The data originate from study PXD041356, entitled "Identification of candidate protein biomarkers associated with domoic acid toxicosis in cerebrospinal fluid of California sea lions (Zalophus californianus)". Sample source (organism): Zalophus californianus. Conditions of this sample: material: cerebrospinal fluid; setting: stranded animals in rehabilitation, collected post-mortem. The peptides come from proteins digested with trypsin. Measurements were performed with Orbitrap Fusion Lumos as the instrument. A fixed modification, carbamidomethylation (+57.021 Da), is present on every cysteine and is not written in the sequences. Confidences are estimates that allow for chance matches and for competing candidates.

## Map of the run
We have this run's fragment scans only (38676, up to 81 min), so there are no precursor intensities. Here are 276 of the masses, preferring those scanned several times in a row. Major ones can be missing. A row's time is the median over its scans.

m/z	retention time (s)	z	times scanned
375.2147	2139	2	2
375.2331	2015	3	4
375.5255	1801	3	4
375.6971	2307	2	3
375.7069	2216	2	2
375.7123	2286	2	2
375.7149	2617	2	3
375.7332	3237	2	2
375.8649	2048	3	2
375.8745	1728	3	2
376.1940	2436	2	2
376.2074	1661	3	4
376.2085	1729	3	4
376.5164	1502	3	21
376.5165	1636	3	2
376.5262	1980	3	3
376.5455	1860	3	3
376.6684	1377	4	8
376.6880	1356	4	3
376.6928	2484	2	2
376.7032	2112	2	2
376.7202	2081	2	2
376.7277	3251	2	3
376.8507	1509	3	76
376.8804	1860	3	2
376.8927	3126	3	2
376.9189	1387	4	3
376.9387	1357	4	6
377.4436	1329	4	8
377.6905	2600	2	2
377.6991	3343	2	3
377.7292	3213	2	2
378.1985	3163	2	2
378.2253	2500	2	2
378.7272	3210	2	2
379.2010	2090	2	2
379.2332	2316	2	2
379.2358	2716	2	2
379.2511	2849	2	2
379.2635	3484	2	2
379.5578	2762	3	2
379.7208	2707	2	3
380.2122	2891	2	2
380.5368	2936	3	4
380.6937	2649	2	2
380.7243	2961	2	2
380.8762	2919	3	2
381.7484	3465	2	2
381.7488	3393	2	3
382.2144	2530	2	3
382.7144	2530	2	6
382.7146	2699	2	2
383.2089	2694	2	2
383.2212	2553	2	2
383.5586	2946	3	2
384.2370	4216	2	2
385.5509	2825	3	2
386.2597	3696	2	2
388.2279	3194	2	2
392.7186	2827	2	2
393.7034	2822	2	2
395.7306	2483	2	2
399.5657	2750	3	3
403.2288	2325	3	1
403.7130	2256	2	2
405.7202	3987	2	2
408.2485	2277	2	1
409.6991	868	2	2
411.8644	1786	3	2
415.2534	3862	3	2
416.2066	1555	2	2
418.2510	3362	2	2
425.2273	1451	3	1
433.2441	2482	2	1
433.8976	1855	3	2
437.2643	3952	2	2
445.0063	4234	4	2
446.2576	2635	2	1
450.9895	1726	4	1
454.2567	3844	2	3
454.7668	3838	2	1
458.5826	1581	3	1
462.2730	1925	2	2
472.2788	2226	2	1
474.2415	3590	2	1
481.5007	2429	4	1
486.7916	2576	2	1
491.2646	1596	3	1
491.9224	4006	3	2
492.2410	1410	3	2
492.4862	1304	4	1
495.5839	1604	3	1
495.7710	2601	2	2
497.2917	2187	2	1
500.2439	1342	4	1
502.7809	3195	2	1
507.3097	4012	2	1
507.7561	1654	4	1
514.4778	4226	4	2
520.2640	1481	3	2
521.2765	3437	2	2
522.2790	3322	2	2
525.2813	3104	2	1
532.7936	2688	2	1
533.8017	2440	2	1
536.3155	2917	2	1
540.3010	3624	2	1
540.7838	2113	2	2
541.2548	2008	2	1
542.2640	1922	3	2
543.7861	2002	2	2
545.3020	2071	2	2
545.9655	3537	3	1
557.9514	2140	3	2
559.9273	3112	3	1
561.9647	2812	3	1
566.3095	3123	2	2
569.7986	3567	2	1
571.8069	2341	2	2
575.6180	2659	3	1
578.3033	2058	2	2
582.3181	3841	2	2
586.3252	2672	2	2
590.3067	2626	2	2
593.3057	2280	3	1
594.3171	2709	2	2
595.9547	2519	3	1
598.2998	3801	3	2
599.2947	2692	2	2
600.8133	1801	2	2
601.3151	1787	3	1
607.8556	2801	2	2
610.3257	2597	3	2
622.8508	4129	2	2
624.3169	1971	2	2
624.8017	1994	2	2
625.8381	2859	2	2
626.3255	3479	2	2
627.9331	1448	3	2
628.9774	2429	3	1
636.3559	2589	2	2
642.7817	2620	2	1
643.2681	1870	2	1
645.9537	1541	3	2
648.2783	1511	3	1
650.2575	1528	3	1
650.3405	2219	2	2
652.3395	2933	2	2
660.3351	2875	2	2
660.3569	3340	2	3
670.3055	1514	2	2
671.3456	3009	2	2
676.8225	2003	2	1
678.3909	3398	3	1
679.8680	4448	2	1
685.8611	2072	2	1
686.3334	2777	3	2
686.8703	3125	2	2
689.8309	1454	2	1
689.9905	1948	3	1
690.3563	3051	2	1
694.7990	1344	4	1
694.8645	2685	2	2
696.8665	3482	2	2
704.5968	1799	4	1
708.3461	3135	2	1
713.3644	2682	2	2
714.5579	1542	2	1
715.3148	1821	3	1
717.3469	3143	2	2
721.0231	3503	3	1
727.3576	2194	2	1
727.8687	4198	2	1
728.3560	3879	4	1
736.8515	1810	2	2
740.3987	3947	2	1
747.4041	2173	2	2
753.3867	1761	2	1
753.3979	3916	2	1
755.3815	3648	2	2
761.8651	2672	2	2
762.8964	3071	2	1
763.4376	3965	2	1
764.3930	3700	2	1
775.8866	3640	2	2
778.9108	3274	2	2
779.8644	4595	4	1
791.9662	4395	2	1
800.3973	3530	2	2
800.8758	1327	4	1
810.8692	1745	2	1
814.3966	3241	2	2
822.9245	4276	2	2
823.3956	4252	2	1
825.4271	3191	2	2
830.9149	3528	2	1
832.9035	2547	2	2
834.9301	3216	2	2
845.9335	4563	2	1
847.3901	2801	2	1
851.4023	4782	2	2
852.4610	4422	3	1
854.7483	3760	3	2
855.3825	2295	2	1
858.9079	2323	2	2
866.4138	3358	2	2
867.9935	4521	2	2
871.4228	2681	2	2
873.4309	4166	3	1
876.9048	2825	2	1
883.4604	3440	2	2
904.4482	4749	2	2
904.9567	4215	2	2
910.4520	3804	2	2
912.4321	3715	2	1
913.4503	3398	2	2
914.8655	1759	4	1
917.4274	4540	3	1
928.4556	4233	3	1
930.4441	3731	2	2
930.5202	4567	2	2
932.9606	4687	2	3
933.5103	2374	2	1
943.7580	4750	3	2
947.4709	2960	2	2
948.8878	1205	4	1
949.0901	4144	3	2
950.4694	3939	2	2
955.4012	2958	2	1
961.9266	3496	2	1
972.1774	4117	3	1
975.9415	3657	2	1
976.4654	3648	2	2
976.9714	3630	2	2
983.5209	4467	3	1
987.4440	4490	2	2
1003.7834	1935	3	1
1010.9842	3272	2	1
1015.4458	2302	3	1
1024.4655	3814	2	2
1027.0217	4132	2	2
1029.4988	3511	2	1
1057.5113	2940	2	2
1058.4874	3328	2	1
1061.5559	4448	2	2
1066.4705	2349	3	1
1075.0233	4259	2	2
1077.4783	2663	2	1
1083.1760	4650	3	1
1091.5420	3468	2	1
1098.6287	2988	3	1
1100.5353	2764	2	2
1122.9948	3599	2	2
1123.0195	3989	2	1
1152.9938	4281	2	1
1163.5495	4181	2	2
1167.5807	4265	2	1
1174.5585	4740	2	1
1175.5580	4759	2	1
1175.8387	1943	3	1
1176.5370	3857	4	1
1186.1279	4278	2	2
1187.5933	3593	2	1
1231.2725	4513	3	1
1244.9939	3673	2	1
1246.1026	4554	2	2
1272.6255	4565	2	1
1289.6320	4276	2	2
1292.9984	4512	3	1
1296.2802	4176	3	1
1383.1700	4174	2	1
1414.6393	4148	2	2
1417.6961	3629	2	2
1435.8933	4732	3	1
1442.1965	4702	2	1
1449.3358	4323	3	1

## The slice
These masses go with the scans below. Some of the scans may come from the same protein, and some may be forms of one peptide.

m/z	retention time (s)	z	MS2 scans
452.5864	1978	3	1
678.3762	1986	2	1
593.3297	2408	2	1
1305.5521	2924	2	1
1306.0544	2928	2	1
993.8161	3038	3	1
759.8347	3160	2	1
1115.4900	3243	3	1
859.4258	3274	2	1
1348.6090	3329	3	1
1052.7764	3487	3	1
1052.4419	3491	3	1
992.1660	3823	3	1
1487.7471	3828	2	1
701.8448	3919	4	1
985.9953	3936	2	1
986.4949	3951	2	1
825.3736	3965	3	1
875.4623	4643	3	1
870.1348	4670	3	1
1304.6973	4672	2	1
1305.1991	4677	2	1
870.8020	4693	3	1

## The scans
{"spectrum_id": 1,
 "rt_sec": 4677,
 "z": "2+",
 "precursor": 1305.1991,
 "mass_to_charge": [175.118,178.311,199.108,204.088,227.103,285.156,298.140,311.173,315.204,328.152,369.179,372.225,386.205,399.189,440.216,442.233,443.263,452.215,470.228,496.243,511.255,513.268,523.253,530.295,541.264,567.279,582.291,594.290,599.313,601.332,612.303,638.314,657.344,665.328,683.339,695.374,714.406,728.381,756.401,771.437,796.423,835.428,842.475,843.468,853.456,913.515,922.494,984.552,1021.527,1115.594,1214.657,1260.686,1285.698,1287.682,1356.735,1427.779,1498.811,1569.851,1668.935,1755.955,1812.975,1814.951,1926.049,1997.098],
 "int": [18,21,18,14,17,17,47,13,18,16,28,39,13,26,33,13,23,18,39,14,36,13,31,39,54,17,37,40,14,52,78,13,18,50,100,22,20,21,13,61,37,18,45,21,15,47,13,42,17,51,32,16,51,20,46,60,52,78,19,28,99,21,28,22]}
Best candidate: TPEAAAAAIGSVAAAAAVMAAAGIASAGPAK via the M+1 peak
Match probability: 99%
Source protein: Microtubule-associated protein 1B isoform X1 (MAP1B, A0A6J2E0P3)
Labelled peaks:
ion	m/z
b8	683.339
y22	1812.975
y19	1569.851
b7	612.303
y9	771.437
y17	1427.779
b6	541.264
y18	1498.811
y7	601.332
y15	1285.698
y13	1115.594
b8-18	665.328
internal-PEA	298.140
y11	913.515
y16	1356.735
y10	842.475
y12	984.552
b7-18	594.290
y6	530.295
b5	470.228
y4	372.225
b9	796.423
internal-PEAAAA	511.255
internal-PEAAA	440.216
y14	1214.657
b6-18	523.253
y21	1755.955
internal-PEAA	369.179
y23	1926.049
b4	399.189
y5	443.263
y24	1997.098
b2	199.108
b5-18	452.215
y3	315.204
b10-18	835.428
b12-18	1021.527
internal-PE	227.103
internal-AAAA	285.156
b3	328.152
a5	442.233
y6-17	513.268

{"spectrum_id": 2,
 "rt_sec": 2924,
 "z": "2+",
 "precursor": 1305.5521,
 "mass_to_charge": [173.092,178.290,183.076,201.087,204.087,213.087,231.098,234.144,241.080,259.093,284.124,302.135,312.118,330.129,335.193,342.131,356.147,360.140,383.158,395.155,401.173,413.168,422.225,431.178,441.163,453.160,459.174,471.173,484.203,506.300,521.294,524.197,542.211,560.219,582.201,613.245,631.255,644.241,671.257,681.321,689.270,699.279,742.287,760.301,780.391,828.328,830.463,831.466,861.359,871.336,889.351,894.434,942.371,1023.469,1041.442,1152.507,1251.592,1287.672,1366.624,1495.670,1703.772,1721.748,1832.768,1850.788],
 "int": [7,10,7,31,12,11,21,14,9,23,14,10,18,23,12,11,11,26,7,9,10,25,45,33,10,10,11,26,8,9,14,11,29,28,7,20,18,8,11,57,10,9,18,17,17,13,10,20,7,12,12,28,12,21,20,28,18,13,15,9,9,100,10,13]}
Best candidate: AETEEAEEPEEDVEENVCVSTSK
Match probability: 99%
Source protein: Microtubule-associated protein 1B isoform X1 (MAP1B, A0A6J2E0P3)
Labelled peaks:
ion	m/z
y15	1721.748
y6	681.321
y4	422.225
b4	431.178
b2	201.087
b5-18	542.211
y10	1152.507
y8	894.434
b5	560.219
internal-ETE	360.140
internal-PEED	471.173
b4-18	413.168
internal-EEA	330.129
internal-EE	259.093
y9	1023.469
internal-ET	231.098
b6-18	613.245
b7-18	742.287
b6	631.255
internal-EEA-18	312.118
y11	1251.592
y7	780.391
b7	760.301
y12	1366.624
b3-18	284.124
y5	521.294
y2	234.144
y16	1850.788
b8-18	871.336
y3	335.193
b8	889.351
internal-EEP	356.147
internal-EEAE	459.174
internal-ETE-18	342.131
internal-ET-18	213.087
y16-18	1832.768
b3	302.135
internal-PEEDVE	699.279
y13	1495.670
internal-EE-18	241.080
b2-18	183.076
a2	173.092

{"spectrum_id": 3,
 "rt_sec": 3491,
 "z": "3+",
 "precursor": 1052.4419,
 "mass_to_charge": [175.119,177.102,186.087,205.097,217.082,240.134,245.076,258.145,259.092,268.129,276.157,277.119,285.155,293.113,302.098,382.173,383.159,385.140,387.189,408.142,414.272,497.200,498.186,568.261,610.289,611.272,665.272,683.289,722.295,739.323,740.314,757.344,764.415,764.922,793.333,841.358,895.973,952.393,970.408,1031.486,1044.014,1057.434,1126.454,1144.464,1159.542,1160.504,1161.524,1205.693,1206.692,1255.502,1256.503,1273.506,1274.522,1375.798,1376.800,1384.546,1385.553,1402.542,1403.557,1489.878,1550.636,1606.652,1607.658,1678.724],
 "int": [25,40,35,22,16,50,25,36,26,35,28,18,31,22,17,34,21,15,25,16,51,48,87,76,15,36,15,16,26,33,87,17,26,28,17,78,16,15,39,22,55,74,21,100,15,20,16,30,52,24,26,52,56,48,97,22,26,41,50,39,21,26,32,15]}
Best candidate: QGVDDIEKYEDEGAGFEESSETGDYEEK
Match probability: 99%
Source protein: Microtubule-associated protein 1B isoform X1 (MAP1B, A0A6J2E0P3)
Labelled peaks:
ion	m/z
y10	1144.464
b5-17	498.186
y6	740.314
y7	841.358
y4	568.261
y9	1057.434
y11	1273.506
y12 M+1	1403.557
b5-18	497.200
y12	1402.542
internal-GF-28	177.102
y8	970.408
y2-18	258.145
b6-17	611.272
b3-17	268.129
b2	186.087
b4-18	382.173
b7-18	739.323
y14 M+1	1607.658
b3	285.155
y2	276.157
y11-17	1256.503
y14	1606.652
y6-18	722.295
internal-EE	259.092
y12-18 M+1	1385.553
internal-ED	245.076
y3-18	387.189
y11-18	1255.502
y12-18	1384.546
internal-GF	205.097
b9-17	1031.486
internal-YE	293.113
y10-18	1126.454
b4-17	383.159
b10-17	1160.504
internal-FE	277.119
b7	757.344
internal-DEG	302.098
internal-ES	217.082
internal-YED	408.142
y5	683.289
y8-18	952.393
b10-18	1159.542
b6-18	610.289
y5-18	665.272

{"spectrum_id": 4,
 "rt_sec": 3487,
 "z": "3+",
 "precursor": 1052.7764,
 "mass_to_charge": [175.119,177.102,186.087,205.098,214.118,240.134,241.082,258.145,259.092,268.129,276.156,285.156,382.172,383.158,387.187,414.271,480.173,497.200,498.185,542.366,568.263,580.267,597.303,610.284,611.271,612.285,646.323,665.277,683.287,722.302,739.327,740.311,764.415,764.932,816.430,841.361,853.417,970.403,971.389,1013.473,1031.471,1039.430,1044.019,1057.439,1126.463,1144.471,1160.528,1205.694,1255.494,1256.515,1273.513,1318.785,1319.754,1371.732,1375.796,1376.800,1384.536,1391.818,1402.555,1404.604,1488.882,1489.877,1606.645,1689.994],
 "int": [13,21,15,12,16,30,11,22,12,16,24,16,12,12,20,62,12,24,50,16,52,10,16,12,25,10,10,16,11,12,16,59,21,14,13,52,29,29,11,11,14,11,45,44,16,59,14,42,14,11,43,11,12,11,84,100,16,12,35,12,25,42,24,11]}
Best candidate: QGVDDIEKYEDEGAGFEESSETGDYEEK via the M+1 peak
Match probability: 90%
Source protein: Microtubule-associated protein 1B isoform X1 (MAP1B, A0A6J2E0P3)
Labelled peaks:
ion	m/z
y10	1144.471
y6	740.311
y7	841.361
y4	568.263
b5-17	498.185
y9	1057.439
y11	1273.513
y12	1402.555
y8	970.403
b6-17	611.271
b5-18	497.200
y14	1606.645
y2	276.156
y2-18	258.145
internal-GF-28	177.102
y3-18	387.187
b3	285.156
b3-17	268.129
y5-18	665.277
b7-18	739.327
y10-18	1126.463
y12-18	1384.536
b2	186.087
b9-17	1031.471
y11-18	1255.494
internal-EE	259.092
b6-18	610.284
b4-18	382.172
y6-18	722.302
b4-17	383.158
internal-GF	205.098
y5	683.287
internal-EE-18	241.082
y9-18	1039.430
b10-18^2	580.267

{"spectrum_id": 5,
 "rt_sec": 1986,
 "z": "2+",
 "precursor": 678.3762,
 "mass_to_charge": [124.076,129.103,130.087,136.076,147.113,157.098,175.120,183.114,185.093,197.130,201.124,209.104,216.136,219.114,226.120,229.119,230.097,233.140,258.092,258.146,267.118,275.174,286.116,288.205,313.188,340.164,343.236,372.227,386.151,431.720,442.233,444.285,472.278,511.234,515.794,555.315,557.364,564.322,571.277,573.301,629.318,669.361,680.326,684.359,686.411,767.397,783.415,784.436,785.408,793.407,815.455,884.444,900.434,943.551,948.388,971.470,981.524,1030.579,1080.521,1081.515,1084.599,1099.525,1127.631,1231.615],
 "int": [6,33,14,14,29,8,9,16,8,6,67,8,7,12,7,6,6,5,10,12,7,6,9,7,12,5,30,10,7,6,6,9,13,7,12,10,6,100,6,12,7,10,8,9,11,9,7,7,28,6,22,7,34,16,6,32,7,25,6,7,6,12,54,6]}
Best candidate: EVPSKEELTPVK
Match probability: 99%
Source protein: Microtubule-associated protein 1B isoform X1 (MAP1B, A0A6J2E0P3)
Labelled peaks:
ion	m/z
y10^2	564.322
a2	201.124
y10	1127.631
y1-18	129.103
y3	343.236
y1	147.113
y9	1030.579
y7	815.455
y8	943.551
y1-17	130.087
y8^2	472.278
internal-PSK	313.188
internal-KE	258.146
y9^2	515.794
y6	686.411
y10-18^2	555.315
y4	444.285
internal-PSKEEL	684.359
internal-PS	185.093
internal-PS-28	157.098
internal-SK	216.136
b2	229.119
internal-PSKEE	571.277
y5	557.364
internal-PSKE	442.233
internal-VP	197.130

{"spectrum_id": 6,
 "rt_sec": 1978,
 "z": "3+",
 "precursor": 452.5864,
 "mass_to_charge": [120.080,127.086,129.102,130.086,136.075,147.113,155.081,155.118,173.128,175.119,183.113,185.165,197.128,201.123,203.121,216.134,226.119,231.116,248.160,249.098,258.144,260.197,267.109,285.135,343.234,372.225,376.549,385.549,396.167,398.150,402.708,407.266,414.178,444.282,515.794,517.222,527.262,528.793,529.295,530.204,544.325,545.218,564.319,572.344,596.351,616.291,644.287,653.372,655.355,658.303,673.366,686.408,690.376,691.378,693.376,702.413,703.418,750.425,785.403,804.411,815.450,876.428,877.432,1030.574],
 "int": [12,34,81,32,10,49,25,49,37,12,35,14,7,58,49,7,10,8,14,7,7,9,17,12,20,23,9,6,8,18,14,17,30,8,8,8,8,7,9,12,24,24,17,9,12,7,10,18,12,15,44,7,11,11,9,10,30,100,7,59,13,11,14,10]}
Same neutral mass as scan 5, in a different charge state and at about the same time. The peaks in common include that scan's y1, y3, y4, y6, y7, y9, y9^2 and y10^2.
Best candidate: EVPSKEELTPVK
Match probability: 99%
Source protein: Microtubule-associated protein 1B isoform X1 (MAP1B, A0A6J2E0P3)
Labelled peaks:
ion	m/z
y1-18	129.102
a2	201.123
y1	147.113
y1-17	130.086
y3	343.234
y10^2	564.319
y7	815.450
y9	1030.574
y10^3	376.549
y9^2	515.794
y4	444.282
y6	686.408

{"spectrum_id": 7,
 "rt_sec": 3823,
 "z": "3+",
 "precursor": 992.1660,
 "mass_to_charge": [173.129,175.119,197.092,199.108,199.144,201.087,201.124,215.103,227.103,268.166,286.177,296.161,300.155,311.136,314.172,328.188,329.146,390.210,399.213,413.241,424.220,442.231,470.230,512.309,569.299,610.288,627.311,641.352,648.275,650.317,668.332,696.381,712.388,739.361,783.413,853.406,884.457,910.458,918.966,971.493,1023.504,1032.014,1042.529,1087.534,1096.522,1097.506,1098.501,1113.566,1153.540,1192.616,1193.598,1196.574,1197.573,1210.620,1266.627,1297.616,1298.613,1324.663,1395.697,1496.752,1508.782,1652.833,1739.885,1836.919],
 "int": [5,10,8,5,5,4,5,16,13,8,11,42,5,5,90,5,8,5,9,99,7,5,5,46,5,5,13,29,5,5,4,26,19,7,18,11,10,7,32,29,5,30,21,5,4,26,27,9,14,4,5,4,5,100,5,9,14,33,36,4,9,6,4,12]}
Best candidate: (+42.01)-ATVVVEAAEPEPSGSIANPAASTSPSLSHR
Match probability: 99%
Source protein: Microtubule-associated protein 1B isoform X1 (MAP1B, A0A6J2E0P3)
Labelled peaks:
ion	m/z
y12	1210.620
b4	413.241
b3	314.172
b5	512.309
b3-18	296.161
y14	1395.697
y13	1324.663
y19^2	918.966
y21^2	1032.014
b6	641.352
y9	971.493
y6	696.381
y10	1042.529
b7	712.388
b2	215.103
internal-EP	227.103
y19	1836.919
a3	286.177
y1	175.119
y8	884.457
y15	1508.782
y3	399.213
y11	1113.566
b2-18	197.092
internal-PSGS	329.146
y19-17^2	910.458
y17	1652.833
y12-17	1193.598
y21-17^2	1023.504
internal-TV-28	173.129
y22-18^2	1087.534
internal-VEA	300.155
internal-EP-28	199.108
internal-TV	201.124
internal-VVE	328.188
internal-PSGSI	442.231
internal-VV	199.144
y18	1739.885
y12-18	1192.616
internal-EA	201.087

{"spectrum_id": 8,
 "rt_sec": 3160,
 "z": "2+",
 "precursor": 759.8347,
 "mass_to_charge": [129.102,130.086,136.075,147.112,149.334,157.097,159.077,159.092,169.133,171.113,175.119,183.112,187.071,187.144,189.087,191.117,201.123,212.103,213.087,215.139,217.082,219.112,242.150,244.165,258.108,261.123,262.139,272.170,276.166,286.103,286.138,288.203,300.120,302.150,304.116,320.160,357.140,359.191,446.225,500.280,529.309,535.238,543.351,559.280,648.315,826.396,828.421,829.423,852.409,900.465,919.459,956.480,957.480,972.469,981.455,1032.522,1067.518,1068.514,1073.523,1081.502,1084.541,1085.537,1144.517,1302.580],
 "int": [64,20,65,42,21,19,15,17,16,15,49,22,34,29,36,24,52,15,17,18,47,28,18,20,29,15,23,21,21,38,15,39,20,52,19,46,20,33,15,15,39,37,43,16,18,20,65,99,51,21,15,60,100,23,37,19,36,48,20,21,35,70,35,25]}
Best candidate: SESAYEGFLSADDK
Match probability: 99%
Source protein: Microtubule-associated protein 1B isoform X1 (MAP1B, A0A6J2E0P3)
Labelled peaks:
ion	m/z
Imm-Y	136.075
y1-18	129.102
y8	852.409
b2	217.082
y1	147.112
b3-18	286.103
y5	535.238
y9	981.455
a2	189.087
y10	1144.517
y12	1302.580
y2	262.139
b4-18	357.140
y1-17	130.086
b3	304.116
y6	648.315

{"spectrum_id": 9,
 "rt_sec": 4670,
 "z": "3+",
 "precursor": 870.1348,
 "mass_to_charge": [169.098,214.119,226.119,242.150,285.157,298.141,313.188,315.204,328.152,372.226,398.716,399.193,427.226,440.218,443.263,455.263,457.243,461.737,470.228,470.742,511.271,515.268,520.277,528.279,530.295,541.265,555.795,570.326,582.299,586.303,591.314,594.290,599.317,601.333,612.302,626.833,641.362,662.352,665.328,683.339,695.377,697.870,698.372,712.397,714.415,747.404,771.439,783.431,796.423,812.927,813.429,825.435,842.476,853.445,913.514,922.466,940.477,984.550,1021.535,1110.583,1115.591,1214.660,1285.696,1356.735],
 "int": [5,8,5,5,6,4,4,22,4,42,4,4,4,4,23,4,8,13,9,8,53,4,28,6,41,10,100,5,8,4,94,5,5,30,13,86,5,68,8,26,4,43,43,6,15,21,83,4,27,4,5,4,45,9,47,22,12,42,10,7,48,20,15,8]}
Best candidate: TPEAAAAAIGSVAAAAAVMAAAGIASAGPAK
Match probability: 98%
Source protein: Microtubule-associated protein 1B isoform X1 (MAP1B, A0A6J2E0P3)
Labelled peaks:
ion	m/z
y9	771.439
y13	1115.591
y11	913.514
y10	842.476
y12	984.550
y4	372.226
y6	530.295
y7	601.333
b9	796.423
b8	683.339
y5	443.263
y3	315.204
b11-18	922.466
y14	1214.660
y8	714.415
y15	1285.696
b7	612.302
b11	940.477
b12-18	1021.535
b6	541.265
b10	853.445
b5	470.228
y16	1356.735
b8-18	665.328
internal-AAA	214.119
b13	1110.583
internal-AAAA	285.157
internal-AGP	226.119
y14-17^2	599.317
internal-AIG	242.150
internal-PA	169.098
b7-18	594.290
internal-AAIG	313.188
internal-PEA	298.141
b4	399.193
b3	328.152
internal-PEAAA	440.218

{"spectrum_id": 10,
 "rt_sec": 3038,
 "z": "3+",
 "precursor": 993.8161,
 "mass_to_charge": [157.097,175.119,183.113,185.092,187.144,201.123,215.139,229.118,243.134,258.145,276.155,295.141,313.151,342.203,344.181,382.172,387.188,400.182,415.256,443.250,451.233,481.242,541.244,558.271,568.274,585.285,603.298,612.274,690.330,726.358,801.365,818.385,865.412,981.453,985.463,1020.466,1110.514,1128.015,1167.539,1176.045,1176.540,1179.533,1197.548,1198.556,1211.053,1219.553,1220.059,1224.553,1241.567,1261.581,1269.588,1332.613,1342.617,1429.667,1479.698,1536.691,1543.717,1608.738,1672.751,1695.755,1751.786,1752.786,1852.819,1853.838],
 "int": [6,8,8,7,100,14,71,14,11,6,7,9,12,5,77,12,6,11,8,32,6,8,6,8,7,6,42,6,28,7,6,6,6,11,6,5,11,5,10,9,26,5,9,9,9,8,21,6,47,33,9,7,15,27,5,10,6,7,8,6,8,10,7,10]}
Best candidate: TLEVVSPSQSVTGSAGHTPYYQSPTEEK
Match probability: 99%
Source protein: Microtubule-associated protein 1B isoform X1 (MAP1B, A0A6J2E0P3)
Labelled peaks:
ion	m/z
a2	187.144
b3	344.181
b2	215.139
y10	1241.567
y5	603.298
b4	443.250
y6	690.330
y23^2 M+1	1220.059
y11	1342.617
internal-EV	229.118
internal-VT	201.123
internal-PSQ	313.151
internal-SPSQ	400.182
internal-LE	243.134
y8	981.453
y16 M+1	1752.786
y13	1536.691
y22-17^2	1167.539
internal-PSQ-18	295.141
y23-17^2	1211.053
y22^2	1176.045
a4	415.256
internal-VT-18	183.113
y23^2	1219.553
y16	1751.786
internal-SP	185.092
y2	276.155
y17	1852.819
y7	818.385
y7-17	801.365
y3-18	387.188
internal-SP-28	157.097
y2-18	258.145
y5-18	585.285
internal-LEV	342.203

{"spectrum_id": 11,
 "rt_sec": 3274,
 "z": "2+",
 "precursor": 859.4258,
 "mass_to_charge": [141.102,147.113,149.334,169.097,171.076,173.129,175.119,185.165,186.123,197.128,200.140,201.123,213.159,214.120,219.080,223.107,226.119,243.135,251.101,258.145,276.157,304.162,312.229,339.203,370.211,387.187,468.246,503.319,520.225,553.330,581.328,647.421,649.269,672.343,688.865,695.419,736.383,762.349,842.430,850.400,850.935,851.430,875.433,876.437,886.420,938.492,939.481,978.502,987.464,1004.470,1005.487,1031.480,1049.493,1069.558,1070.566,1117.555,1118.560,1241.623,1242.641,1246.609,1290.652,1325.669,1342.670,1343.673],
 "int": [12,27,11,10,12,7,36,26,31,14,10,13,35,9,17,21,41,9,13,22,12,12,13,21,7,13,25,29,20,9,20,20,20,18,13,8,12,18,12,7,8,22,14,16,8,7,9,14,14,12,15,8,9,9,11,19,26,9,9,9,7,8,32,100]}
Best candidate: DMKPQ(+0.98)LELIEDEEK
Match probability: 70%
Not ruled out: DMKPQLELIEDEEK via the M+1 peak (confidence 20%)
Source protein: Microtubule-associated protein 1B isoform X1 (MAP1B, A0A6J2E0P3)
Labelled peaks (first sequence):
ion	m/z
y11	1343.673
y1	147.113
y9 M+1	1118.560
y2-18	258.145
y4	520.225
y5	649.269
y9	1117.555
y6	762.349
y11^2	672.343
a2	219.080
y8-17	987.464
y7	875.433
y3-18	387.187
y8	1004.470
y2	276.157
y12^2	736.383
b9 M+1	1070.566
b9	1069.558
y10	1246.609
y11-18	1325.669
precursor-18^2	850.400

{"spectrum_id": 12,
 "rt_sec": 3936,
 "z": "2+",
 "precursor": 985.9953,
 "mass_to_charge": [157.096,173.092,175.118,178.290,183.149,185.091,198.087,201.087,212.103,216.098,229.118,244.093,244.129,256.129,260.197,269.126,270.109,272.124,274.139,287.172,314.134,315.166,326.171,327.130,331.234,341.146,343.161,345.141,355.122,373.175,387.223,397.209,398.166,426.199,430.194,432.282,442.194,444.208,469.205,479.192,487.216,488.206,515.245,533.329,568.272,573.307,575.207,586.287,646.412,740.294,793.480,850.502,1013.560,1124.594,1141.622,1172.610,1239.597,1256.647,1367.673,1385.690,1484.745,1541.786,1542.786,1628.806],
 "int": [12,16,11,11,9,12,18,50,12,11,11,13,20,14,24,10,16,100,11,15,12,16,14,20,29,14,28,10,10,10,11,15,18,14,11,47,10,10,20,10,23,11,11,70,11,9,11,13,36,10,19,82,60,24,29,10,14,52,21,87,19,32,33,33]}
Best candidate: AAEASGVEDQYGFLTTAIK
Match probability: 98%
Source protein: Microtubule-associated protein 1B isoform X1 (MAP1B, A0A6J2E0P3)
Labelled peaks:
ion	m/z
b3	272.124
y12	1385.690
y8	850.502
y5	533.329
y9	1013.560
y11	1256.647
internal-AE	201.087
y4	432.282
y6	646.412
y15	1628.806
y14 M+1	1542.786
y14	1541.786
y10	1141.622
y3	331.234
b4	343.161
y10-17	1124.594
y2	260.197
b6	487.216
y12-18	1367.673
b6-18	469.205
a3	244.129
y7	793.480
y13	1484.745
internal-ASG-18	198.087
internal-TA	173.092
a4	315.166
internal-TTA-18	256.129
internal-DQ	244.093
b7	586.287
internal-GV	157.096
internal-VE	229.118
internal-ASG	216.098
internal-TTA	274.139
internal-LTTA	387.223
b7-18	568.272
b5	430.194
internal-EASG	345.141

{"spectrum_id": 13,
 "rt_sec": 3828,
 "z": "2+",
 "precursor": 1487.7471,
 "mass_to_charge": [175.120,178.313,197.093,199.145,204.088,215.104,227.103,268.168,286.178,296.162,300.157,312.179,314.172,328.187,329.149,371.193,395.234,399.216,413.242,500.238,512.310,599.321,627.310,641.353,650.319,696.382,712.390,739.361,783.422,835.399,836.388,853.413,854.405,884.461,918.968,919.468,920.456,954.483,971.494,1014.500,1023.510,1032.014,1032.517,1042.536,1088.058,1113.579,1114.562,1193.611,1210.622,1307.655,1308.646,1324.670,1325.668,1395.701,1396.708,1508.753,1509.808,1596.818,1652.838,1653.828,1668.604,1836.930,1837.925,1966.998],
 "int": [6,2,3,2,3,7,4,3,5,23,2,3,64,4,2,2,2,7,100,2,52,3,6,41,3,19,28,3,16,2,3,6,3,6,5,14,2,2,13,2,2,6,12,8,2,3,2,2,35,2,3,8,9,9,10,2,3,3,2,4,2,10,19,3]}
The same neutral mass as scan 7, at another charge and at about the same time. The peaks in common include scan 7's y11, y12, y13, y14, y17, y19, y19^2 and y21^2.
Best candidate: (+42.01)-ATVVVEAAEPEPSGSIANPAASTSPSLSHR
Match probability: 99%
Source protein: Microtubule-associated protein 1B isoform X1 (MAP1B, A0A6J2E0P3)
Labelled peaks:
ion	m/z
b4	413.242
b3	314.172
b5	512.310
b6	641.353
y12	1210.622
b7	712.390
b3-18	296.162
y19 M+1	1837.925
y6	696.382
b8	783.422
y9	971.494
y21^2 M+1	1032.517
y14 M+1	1396.708
y19	1836.930
y13 M+1	1325.668
y14	1395.701
y13	1324.670
y10	1042.536
b2	215.104
y3	399.216
y1	175.120
y8	884.461
y21^2	1032.014
a3	286.178
y19^2	918.968
internal-VVE	328.187
internal-EP	227.103
y17 M+1	1653.828
y2	312.179
y11	1113.579
b2-18	197.093
internal-PSGS	329.149
y17	1652.838
internal-VEA	300.157
internal-VEAA	371.193
internal-VV	199.145
y21-17^2	1023.510
b4-18	395.234

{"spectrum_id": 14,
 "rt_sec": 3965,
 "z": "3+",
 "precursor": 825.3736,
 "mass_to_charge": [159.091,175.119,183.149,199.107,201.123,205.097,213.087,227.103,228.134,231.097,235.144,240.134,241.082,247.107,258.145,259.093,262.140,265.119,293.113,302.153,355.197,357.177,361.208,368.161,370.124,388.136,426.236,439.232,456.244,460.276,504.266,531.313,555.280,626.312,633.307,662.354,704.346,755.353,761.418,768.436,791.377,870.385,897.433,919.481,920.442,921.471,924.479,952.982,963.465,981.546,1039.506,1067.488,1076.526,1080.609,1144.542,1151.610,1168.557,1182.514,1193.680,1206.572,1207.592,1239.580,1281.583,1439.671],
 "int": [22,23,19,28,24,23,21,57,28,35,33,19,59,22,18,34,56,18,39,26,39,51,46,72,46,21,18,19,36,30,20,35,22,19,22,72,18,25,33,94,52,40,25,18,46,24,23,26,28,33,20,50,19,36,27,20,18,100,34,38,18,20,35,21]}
Best candidate: EEEYEPEKAEAEDYVMAVVDK via the M+1 peak
Match probability: 99%
Source protein: Microtubule-associated protein 1B isoform X1 (MAP1B, A0A6J2E0P3)
Labelled peaks:
ion	m/z
y6	662.354
b2-18	241.082
y2	262.140
b3-18	370.124
y3	361.208
internal-PEK	355.197
a2	231.097
y5	531.313
b2	259.093
y7	761.418
y4	460.276
internal-VMA	302.153
y16^2	897.433
y8	924.479
internal-PEKAE	555.280
b3	388.136
y13	1439.671
y9	1039.506
y11	1239.580
internal-PEKAEA	626.312
internal-PEKA	426.236
y10	1168.557

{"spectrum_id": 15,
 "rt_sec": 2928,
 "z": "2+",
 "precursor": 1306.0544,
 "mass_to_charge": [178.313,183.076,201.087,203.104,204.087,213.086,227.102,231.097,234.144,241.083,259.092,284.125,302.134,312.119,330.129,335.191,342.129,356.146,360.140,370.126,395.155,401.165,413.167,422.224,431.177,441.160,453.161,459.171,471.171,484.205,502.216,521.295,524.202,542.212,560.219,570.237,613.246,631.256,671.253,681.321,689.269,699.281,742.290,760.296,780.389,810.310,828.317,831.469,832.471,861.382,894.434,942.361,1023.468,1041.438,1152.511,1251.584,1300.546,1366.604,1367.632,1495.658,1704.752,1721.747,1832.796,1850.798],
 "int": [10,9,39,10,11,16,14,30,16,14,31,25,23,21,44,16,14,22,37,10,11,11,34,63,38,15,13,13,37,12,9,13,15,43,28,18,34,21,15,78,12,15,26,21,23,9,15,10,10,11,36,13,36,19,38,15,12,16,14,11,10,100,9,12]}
Best candidate: AETEEAEEPEEDVEENVCVSTSK via the M+1 peak
Match probability: 99%
Source protein: Microtubule-associated protein 1B isoform X1 (MAP1B, A0A6J2E0P3)
Labelled peaks:
ion	m/z
y15	1721.747
y6	681.321
y4	422.224
internal-EEA	330.129
b5-18	542.212
b2	201.087
b4	431.177
y10	1152.511
internal-PEED	471.171
internal-ETE	360.140
y8	894.434
y9	1023.468
b4-18	413.167
b6-18	613.246
internal-EE	259.092
internal-ET	231.097
b5	560.219
b7-18	742.290
b3-18	284.125
y7	780.389
b3	302.134
internal-EEP	356.146
b6	631.256
b7	760.296
internal-EEA-18	312.119
internal-PEEDV	570.237
y3	335.191
y12	1366.604
y2	234.144
internal-ET-18	213.086
y11	1251.584
internal-PEEDVE	699.281
internal-ETE-18	342.129
internal-EP	227.102
internal-EE-18	241.083
internal-EEAE	459.171
y5	521.295
y16	1850.798
y15^2	861.382
y13	1495.658
internal-ET-28	203.104
y16-18	1832.796
b2-18	183.076

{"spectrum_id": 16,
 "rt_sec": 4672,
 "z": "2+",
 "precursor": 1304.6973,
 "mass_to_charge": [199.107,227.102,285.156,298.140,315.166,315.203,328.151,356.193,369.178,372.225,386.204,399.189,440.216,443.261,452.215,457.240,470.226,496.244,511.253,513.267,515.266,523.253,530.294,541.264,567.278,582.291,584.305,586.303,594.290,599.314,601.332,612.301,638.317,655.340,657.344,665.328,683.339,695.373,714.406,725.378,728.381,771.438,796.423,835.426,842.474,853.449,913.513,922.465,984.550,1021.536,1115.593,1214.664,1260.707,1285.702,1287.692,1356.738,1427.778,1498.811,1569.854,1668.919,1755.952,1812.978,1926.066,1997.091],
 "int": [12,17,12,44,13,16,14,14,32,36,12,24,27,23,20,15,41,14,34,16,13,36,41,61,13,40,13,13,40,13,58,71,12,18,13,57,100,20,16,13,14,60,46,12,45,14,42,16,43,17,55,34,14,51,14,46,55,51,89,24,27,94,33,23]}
Same neutral mass as scan 9, at another charge and at about the same time. Recurring here: scan 9's y9, y10, y11, y12, y13, y14, y15 and y16.
Best candidate: TPEAAAAAIGSVAAAAAVMAAAGIASAGPAK
Match probability: 99%
Source protein: Microtubule-associated protein 1B isoform X1 (MAP1B, A0A6J2E0P3)
Labelled peaks:
ion	m/z
b8	683.339
y22	1812.978
y19	1569.854
b7	612.301
b6	541.264
y9	771.438
y7	601.332
b8-18	665.328
y13	1115.593
y17	1427.778
y15	1285.702
y18	1498.811
b9	796.423
y16	1356.738
y10	842.474
internal-PEA	298.140
y12	984.550
y11	913.513
b5	470.226
y6	530.294
b7-18	594.290
y4	372.225
b6-18	523.253
internal-PEAAAA	511.253
y14	1214.664
y23	1926.066
internal-PEAA	369.178
internal-PEAAA	440.216
y21	1755.952
b4	399.189
y20	1668.919
y5	443.261
y24	1997.091
b5-18	452.215
a8	655.340
internal-PE	227.102
b12-18	1021.536
y6-17	513.267
y3	315.203
b11-18	922.465
b10	853.449
b3	328.151
internal-GSVA	315.166
y7-17	584.305
internal-AAAA	285.156
b10-18	835.426
b2	199.107

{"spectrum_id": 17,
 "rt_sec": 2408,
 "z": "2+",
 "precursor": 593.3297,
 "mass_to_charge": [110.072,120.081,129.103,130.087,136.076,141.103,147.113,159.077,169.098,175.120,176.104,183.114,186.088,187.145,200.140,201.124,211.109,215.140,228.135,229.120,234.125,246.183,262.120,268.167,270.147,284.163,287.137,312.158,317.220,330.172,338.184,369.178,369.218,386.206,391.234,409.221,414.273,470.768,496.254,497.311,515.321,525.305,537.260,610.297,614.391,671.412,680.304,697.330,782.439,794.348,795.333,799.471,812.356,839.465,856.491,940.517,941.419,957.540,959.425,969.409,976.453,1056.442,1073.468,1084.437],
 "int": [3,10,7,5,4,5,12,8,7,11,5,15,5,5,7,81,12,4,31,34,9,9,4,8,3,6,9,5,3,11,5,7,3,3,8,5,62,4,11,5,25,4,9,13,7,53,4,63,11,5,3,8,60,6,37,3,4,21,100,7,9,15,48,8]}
Best candidate: DLTGQGVTPAVK
Match probability: 99%
Source protein: Microtubule-associated protein 1B isoform X1 (MAP1B, A0A6J2E0P3)
Labelled peaks:
ion	m/z
a2	201.124
y4	414.273
y7	671.412
y9	856.491
b2	229.120
y5	515.321
y10	957.540
b2-18	211.109
y1	147.113
y8-17	782.439
y2	246.183
internal-TGQ	287.137
y8	799.471
y8-18^2	391.234
internal-PAV	268.167
internal-TG	159.077
b4-18	369.178
y1-18	129.103
y6	614.391
internal-PA	169.098
y9-17	839.465
y1-17	130.087
internal-PA-28	141.103
b3-18	312.158
internal-GQ	186.088
internal-LT-28	187.145
y5-18	497.311
internal-LT	215.140
internal-TPA	270.147
y10-17	940.517
internal-QGVT	386.206
internal-VTPA	369.218
y3	317.220
Likely interfering peptide: INFDSNSAYR (2+, m/z 593.78): y1 175.120, b2 228.135, y2 338.184, y3 409.221, y4 496.254, y5 610.297, y6 697.330, y7 812.356, y8 959.425, y9 1073.468

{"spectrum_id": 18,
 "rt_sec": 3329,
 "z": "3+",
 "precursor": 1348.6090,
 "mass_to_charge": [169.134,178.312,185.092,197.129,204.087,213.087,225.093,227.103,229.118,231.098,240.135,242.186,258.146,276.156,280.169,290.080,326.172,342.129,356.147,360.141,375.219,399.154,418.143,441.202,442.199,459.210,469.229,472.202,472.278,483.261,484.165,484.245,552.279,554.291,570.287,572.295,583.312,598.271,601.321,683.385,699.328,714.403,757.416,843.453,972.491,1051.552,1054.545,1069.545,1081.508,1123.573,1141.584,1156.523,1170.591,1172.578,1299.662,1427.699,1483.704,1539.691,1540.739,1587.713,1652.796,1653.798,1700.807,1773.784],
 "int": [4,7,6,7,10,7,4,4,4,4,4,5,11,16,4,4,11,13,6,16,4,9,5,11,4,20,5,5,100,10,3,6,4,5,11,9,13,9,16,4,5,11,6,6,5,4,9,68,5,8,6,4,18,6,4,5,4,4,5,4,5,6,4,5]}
Best candidate: ETEVIKGPAESPDEGITTTEGEGECEQTPEELEPVEK
Match probability: 90%
Source protein: Microtubule-associated protein 1B isoform X1 (MAP1B, A0A6J2E0P3)
Labelled peaks:
ion	m/z
y4	472.278
y9	1069.545
b4	459.210
y10	1170.591
y2	276.156
y5	601.321
b3	360.141
y5-18	583.312
b3-18	342.129
y2-18	258.146
y6	714.403
b4-18	441.202
internal-EPV	326.172
b5	572.295
internal-PDEG	399.154
b10	1054.545
internal-PEELE	598.271
b11-18	1123.573
b2-18	213.087
internal-PV	197.129
internal-SP	185.092
internal-PEE	356.147
y7	843.453
b11	1141.584
b16 M+1	1653.798
b7	757.416
y12	1427.699
internal-PEEL	469.229
b16	1652.796
internal-IK	242.186
internal-CEQ	418.143
y15	1773.784
y8	972.491
y13	1587.713
internal-PV-28	169.134
internal-EV	229.118
internal-EC	290.080
b2	231.098
internal-PE	227.103

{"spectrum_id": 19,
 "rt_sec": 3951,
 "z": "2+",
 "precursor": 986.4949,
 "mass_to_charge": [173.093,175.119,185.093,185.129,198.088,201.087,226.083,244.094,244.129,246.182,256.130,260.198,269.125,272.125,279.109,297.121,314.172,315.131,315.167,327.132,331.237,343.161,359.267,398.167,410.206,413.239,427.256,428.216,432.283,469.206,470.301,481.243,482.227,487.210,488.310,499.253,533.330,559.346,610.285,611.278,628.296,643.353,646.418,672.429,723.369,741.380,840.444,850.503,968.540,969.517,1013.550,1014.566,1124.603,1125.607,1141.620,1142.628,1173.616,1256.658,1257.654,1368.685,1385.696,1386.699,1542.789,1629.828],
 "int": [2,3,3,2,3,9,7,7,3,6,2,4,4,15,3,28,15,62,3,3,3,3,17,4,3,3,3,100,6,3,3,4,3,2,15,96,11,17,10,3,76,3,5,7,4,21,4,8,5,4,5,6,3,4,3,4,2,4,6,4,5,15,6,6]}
Best candidate: AAEASGVEDQYGFLTTAIK via the M+1 peak
Match probability: 80%
Not ruled out: AAEASGVEDQ(+0.98)YGFLTTAIK (confidence 10%)
Source protein: Microtubule-associated protein 1B isoform X1 (MAP1B, A0A6J2E0P3)
Labelled peaks (first sequence):
ion	m/z
b3	272.125
y12 M+1	1386.699
y5	533.330
y8	850.503
y4	432.283
y11 M+1	1257.654
y12	1385.696
y6	646.418
y10-17 M+1	1125.607
y10 M+1	1142.628
y2	260.198
y11	1256.658
y12-17	1368.685
b4	343.161
a4	315.167
a3	244.129
y3	331.237
b6-18	469.206
y10-17	1124.603
y10	1141.620
b6	487.210

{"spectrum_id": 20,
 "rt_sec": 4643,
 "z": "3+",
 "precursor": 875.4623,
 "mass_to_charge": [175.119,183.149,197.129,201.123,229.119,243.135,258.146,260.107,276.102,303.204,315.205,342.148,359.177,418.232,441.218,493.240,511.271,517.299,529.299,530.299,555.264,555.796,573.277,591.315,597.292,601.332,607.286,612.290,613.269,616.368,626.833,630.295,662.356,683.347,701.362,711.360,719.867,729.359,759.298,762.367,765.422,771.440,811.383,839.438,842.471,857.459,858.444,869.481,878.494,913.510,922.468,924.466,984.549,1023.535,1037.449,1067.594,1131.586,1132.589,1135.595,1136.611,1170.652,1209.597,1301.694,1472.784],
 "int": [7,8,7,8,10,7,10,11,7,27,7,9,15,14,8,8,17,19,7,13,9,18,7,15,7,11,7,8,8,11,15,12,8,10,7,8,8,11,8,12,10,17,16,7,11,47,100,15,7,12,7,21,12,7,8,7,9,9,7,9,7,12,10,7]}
Against scan 9, this peptide measures about 15.98 Da heavier. The peaks in common include scan 9's b8, y3, y6, y7, y9, y10, y11 and y12. Shifted by that mass: scan 9's y13 to 1131.586, y15 to 1301.694.
Best candidate: TPEAAAAAIGSVAAAAAVM(+15.99)AAAGIASAGPAK
Match probability: 90%
Source protein: Microtubule-associated protein 1B isoform X1 (MAP1B, A0A6J2E0P3)
Labelled peaks:
ion	m/z
y9	771.440
y6	530.299
y11	913.510
y12	984.549
y7	601.332
y10	842.471
y15	1301.694
b8	683.347
y13 M+1	1132.589
y13	1131.586
b7	612.290
y2-17	201.123
b11-18	922.468
y3	315.205
y13-64	1067.594

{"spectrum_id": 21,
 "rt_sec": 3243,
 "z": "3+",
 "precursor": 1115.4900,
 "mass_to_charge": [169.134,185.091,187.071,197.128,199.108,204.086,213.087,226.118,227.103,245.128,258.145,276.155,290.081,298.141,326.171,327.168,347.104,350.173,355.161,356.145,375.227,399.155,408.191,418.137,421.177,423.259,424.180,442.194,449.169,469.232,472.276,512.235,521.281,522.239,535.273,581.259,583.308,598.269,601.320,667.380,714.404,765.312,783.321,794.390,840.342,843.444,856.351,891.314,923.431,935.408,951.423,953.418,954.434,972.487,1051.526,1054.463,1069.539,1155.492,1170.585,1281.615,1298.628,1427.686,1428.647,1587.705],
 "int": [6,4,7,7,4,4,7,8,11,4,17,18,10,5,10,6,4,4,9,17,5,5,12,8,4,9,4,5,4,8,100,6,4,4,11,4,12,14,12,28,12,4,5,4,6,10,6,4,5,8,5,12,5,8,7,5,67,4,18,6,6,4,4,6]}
Against scan 18, this peptide measures about 699.36 Da lighter. Shared peaks include that scan's y5, y6, y7, y8, y9, y10, y12 and y13. Shifted by that mass: that scan's b16 to 953.418 (b10 here).
Best candidate: GPAESPDEGITTTEGEGECEQTPEELEPVEK
Match probability: 99%
Source protein: Microtubule-associated protein 1B isoform X1 (MAP1B, A0A6J2E0P3)
Labelled peaks:
ion	m/z
y4	472.276
y9	1069.539
y2	276.155
y10	1170.585
y2-18	258.145
internal-PEE	356.145
internal-PEELE	598.269
y6	714.404
y5	601.320
y5-18	583.308
b10	953.418
internal-PE	227.103
y9^2	535.273
internal-EPV	326.171
y7	843.444
internal-EC	290.081
b4	355.161
y8	972.487
internal-CEQ	418.137
b10-18	935.408
internal-PEEL	469.232
b3	226.118
internal-EG	187.071
internal-PV	197.128
internal-PD	213.087
y9-18	1051.526
y13	1587.705
internal-PV-28	169.134
y11-17	1281.615
a4	327.168
b9	840.342
internal-PDEGI	512.235
internal-PAE	298.141
b8	783.321
b5	442.194
b11	1054.463
y3	375.227
b5-18	424.180
b8-18	765.312
internal-SP	185.091
internal-TP	199.108
y12	1427.686
internal-GEC	347.104

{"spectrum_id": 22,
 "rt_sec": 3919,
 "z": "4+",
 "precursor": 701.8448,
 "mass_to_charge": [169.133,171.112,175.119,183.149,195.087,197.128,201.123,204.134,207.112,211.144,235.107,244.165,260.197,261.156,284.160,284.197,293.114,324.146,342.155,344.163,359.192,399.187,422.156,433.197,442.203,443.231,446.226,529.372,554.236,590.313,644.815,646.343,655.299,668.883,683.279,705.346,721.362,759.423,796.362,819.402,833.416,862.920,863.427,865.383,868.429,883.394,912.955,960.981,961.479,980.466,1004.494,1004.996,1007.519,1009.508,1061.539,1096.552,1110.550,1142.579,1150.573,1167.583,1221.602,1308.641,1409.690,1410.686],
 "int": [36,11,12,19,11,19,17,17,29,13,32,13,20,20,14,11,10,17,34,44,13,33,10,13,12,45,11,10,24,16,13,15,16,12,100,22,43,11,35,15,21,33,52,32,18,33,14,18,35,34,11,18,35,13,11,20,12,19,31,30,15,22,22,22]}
Best candidate: HGFPDEISPVSDITSAGLFQDKEEGK via the M+1 peak
Match probability: 99%
Source protein: Microtubule-associated protein 1B isoform X1 (MAP1B, A0A6J2E0P3)
Labelled peaks:
ion	m/z
b6	683.279
y16^2 M+1	863.427
internal-PV-28	169.133
b7	796.362
y18^2 M+1	961.479
b3	342.155
b8	883.394
y16^2	862.920
internal-PVSD	399.187
b8-18	865.383
y10	1150.573
b5	554.236
y13 M+1	1410.686
y13	1409.690
y12	1308.641
y6	705.346
internal-PV	197.128
y18^2	960.981
y19^2 M+1	1004.996
b3-18	324.146
internal-IS	201.123
y2	204.134
y5	590.313
y11	1221.602
y15^2	819.402
internal-SPV	284.160
b8-18^2	433.197
b8^2	442.203
b2	195.087
internal-GL	171.112
y19^2	1004.494

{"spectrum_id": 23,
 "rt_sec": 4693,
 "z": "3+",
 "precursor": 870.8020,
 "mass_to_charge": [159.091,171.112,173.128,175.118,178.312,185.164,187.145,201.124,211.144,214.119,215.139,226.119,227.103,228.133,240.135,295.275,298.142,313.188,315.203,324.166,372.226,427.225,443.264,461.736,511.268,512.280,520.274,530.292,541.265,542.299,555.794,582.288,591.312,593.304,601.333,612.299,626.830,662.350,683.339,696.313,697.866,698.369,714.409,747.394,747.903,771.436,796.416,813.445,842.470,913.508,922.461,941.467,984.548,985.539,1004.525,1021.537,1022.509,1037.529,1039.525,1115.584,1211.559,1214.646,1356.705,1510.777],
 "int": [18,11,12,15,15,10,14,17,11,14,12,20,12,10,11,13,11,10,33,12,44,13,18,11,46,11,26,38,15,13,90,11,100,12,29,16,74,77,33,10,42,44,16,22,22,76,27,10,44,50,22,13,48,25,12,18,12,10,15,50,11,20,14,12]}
Best candidate: TPEAAAAAIGSVAAAAAVMAAAGIASAGPAK via the M+2 peak
Match probability: 95%
Source protein: Microtubule-associated protein 1B isoform X1 (MAP1B, A0A6J2E0P3)
Labelled peaks:
ion	m/z
y9	771.436
y11	913.508
y13	1115.584
y12	984.548
y4	372.226
y10	842.470
y6	530.292
b8	683.339
y3	315.203
y7	601.333
b9	796.416
b11-18	922.461
y14	1214.646
internal-AGP	226.119
y5	443.264
b12-18	1021.537
y2-17	201.124
y8	714.409
b7	612.299
b12	1039.525
b6	541.265
y16	1356.705
internal-AAA	214.119
internal-PE	227.103
y6-18	512.280
internal-PEA	298.142
a2	171.112
internal-AAIG	313.188

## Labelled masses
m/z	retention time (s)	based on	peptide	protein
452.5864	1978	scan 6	EVPSKEELTPVK	MAP1B
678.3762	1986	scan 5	EVPSKEELTPVK	MAP1B
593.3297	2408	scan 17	DLTGQGVTPAVK	MAP1B
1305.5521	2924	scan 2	AETEEAEEPEEDVEENVCVSTSK	MAP1B
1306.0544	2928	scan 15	AETEEAEEPEEDVEENVCVSTSK via the M+1 peak	MAP1B
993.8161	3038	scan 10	TLEVVSPSQSVTGSAGHTPYYQSPTEEK	MAP1B
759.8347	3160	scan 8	SESAYEGFLSADDK	MAP1B
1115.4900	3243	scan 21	GPAESPDEGITTTEGEGECEQTPEELEPVEK	MAP1B
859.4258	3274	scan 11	DMKPQ(+0.98)LELIEDEEK (uncertain)	MAP1B
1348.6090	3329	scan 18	ETEVIKGPAESPDEGITTTEGEGECEQTPEELEPVEK	MAP1B
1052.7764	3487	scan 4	QGVDDIEKYEDEGAGFEESSETGDYEEK via the M+1 peak	MAP1B
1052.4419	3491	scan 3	QGVDDIEKYEDEGAGFEESSETGDYEEK	MAP1B
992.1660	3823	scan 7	(+42.01)-ATVVVEAAEPEPSGSIANPAASTSPSLSHR	MAP1B
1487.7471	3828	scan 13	(+42.01)-ATVVVEAAEPEPSGSIANPAASTSPSLSHR	MAP1B
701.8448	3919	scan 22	HGFPDEISPVSDITSAGLFQDKEEGK via the M+1 peak	MAP1B
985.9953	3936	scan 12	AAEASGVEDQYGFLTTAIK	MAP1B
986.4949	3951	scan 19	AAEASGVEDQYGFLTTAIK via the M+1 peak (uncertain)	MAP1B
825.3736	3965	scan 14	EEEYEPEKAEAEDYVMAVVDK via the M+1 peak	MAP1B
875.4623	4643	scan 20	TPEAAAAAIGSVAAAAAVM(+15.99)AAAGIASAGPAK	MAP1B
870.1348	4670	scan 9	TPEAAAAAIGSVAAAAAVMAAAGIASAGPAK	MAP1B
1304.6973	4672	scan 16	TPEAAAAAIGSVAAAAAVMAAAGIASAGPAK	MAP1B
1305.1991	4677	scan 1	TPEAAAAAIGSVAAAAAVMAAAGIASAGPAK via the M+1 peak	MAP1B
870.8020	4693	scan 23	TPEAAAAAIGSVAAAAAVMAAAGIASAGPAK via the M+2 peak	MAP1B

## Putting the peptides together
- Scans 1, 2, 3, 4, 5, 6, 7, 8, 9, 10, 11, 12, 13, 14, 15, 16, 17, 18, 19, 20, 21, 22 and 23: 14 peptides of Microtubule-associated protein 1B isoform X1 (MAP1B, A0A6J2E0P3). These scans cover residues 2-31, 520-531, 606-617, 791-821, 853-866, 881-968, 1030-1069, 1318-1345, 1407-1420 and 1437-1462 of its 2470 residues.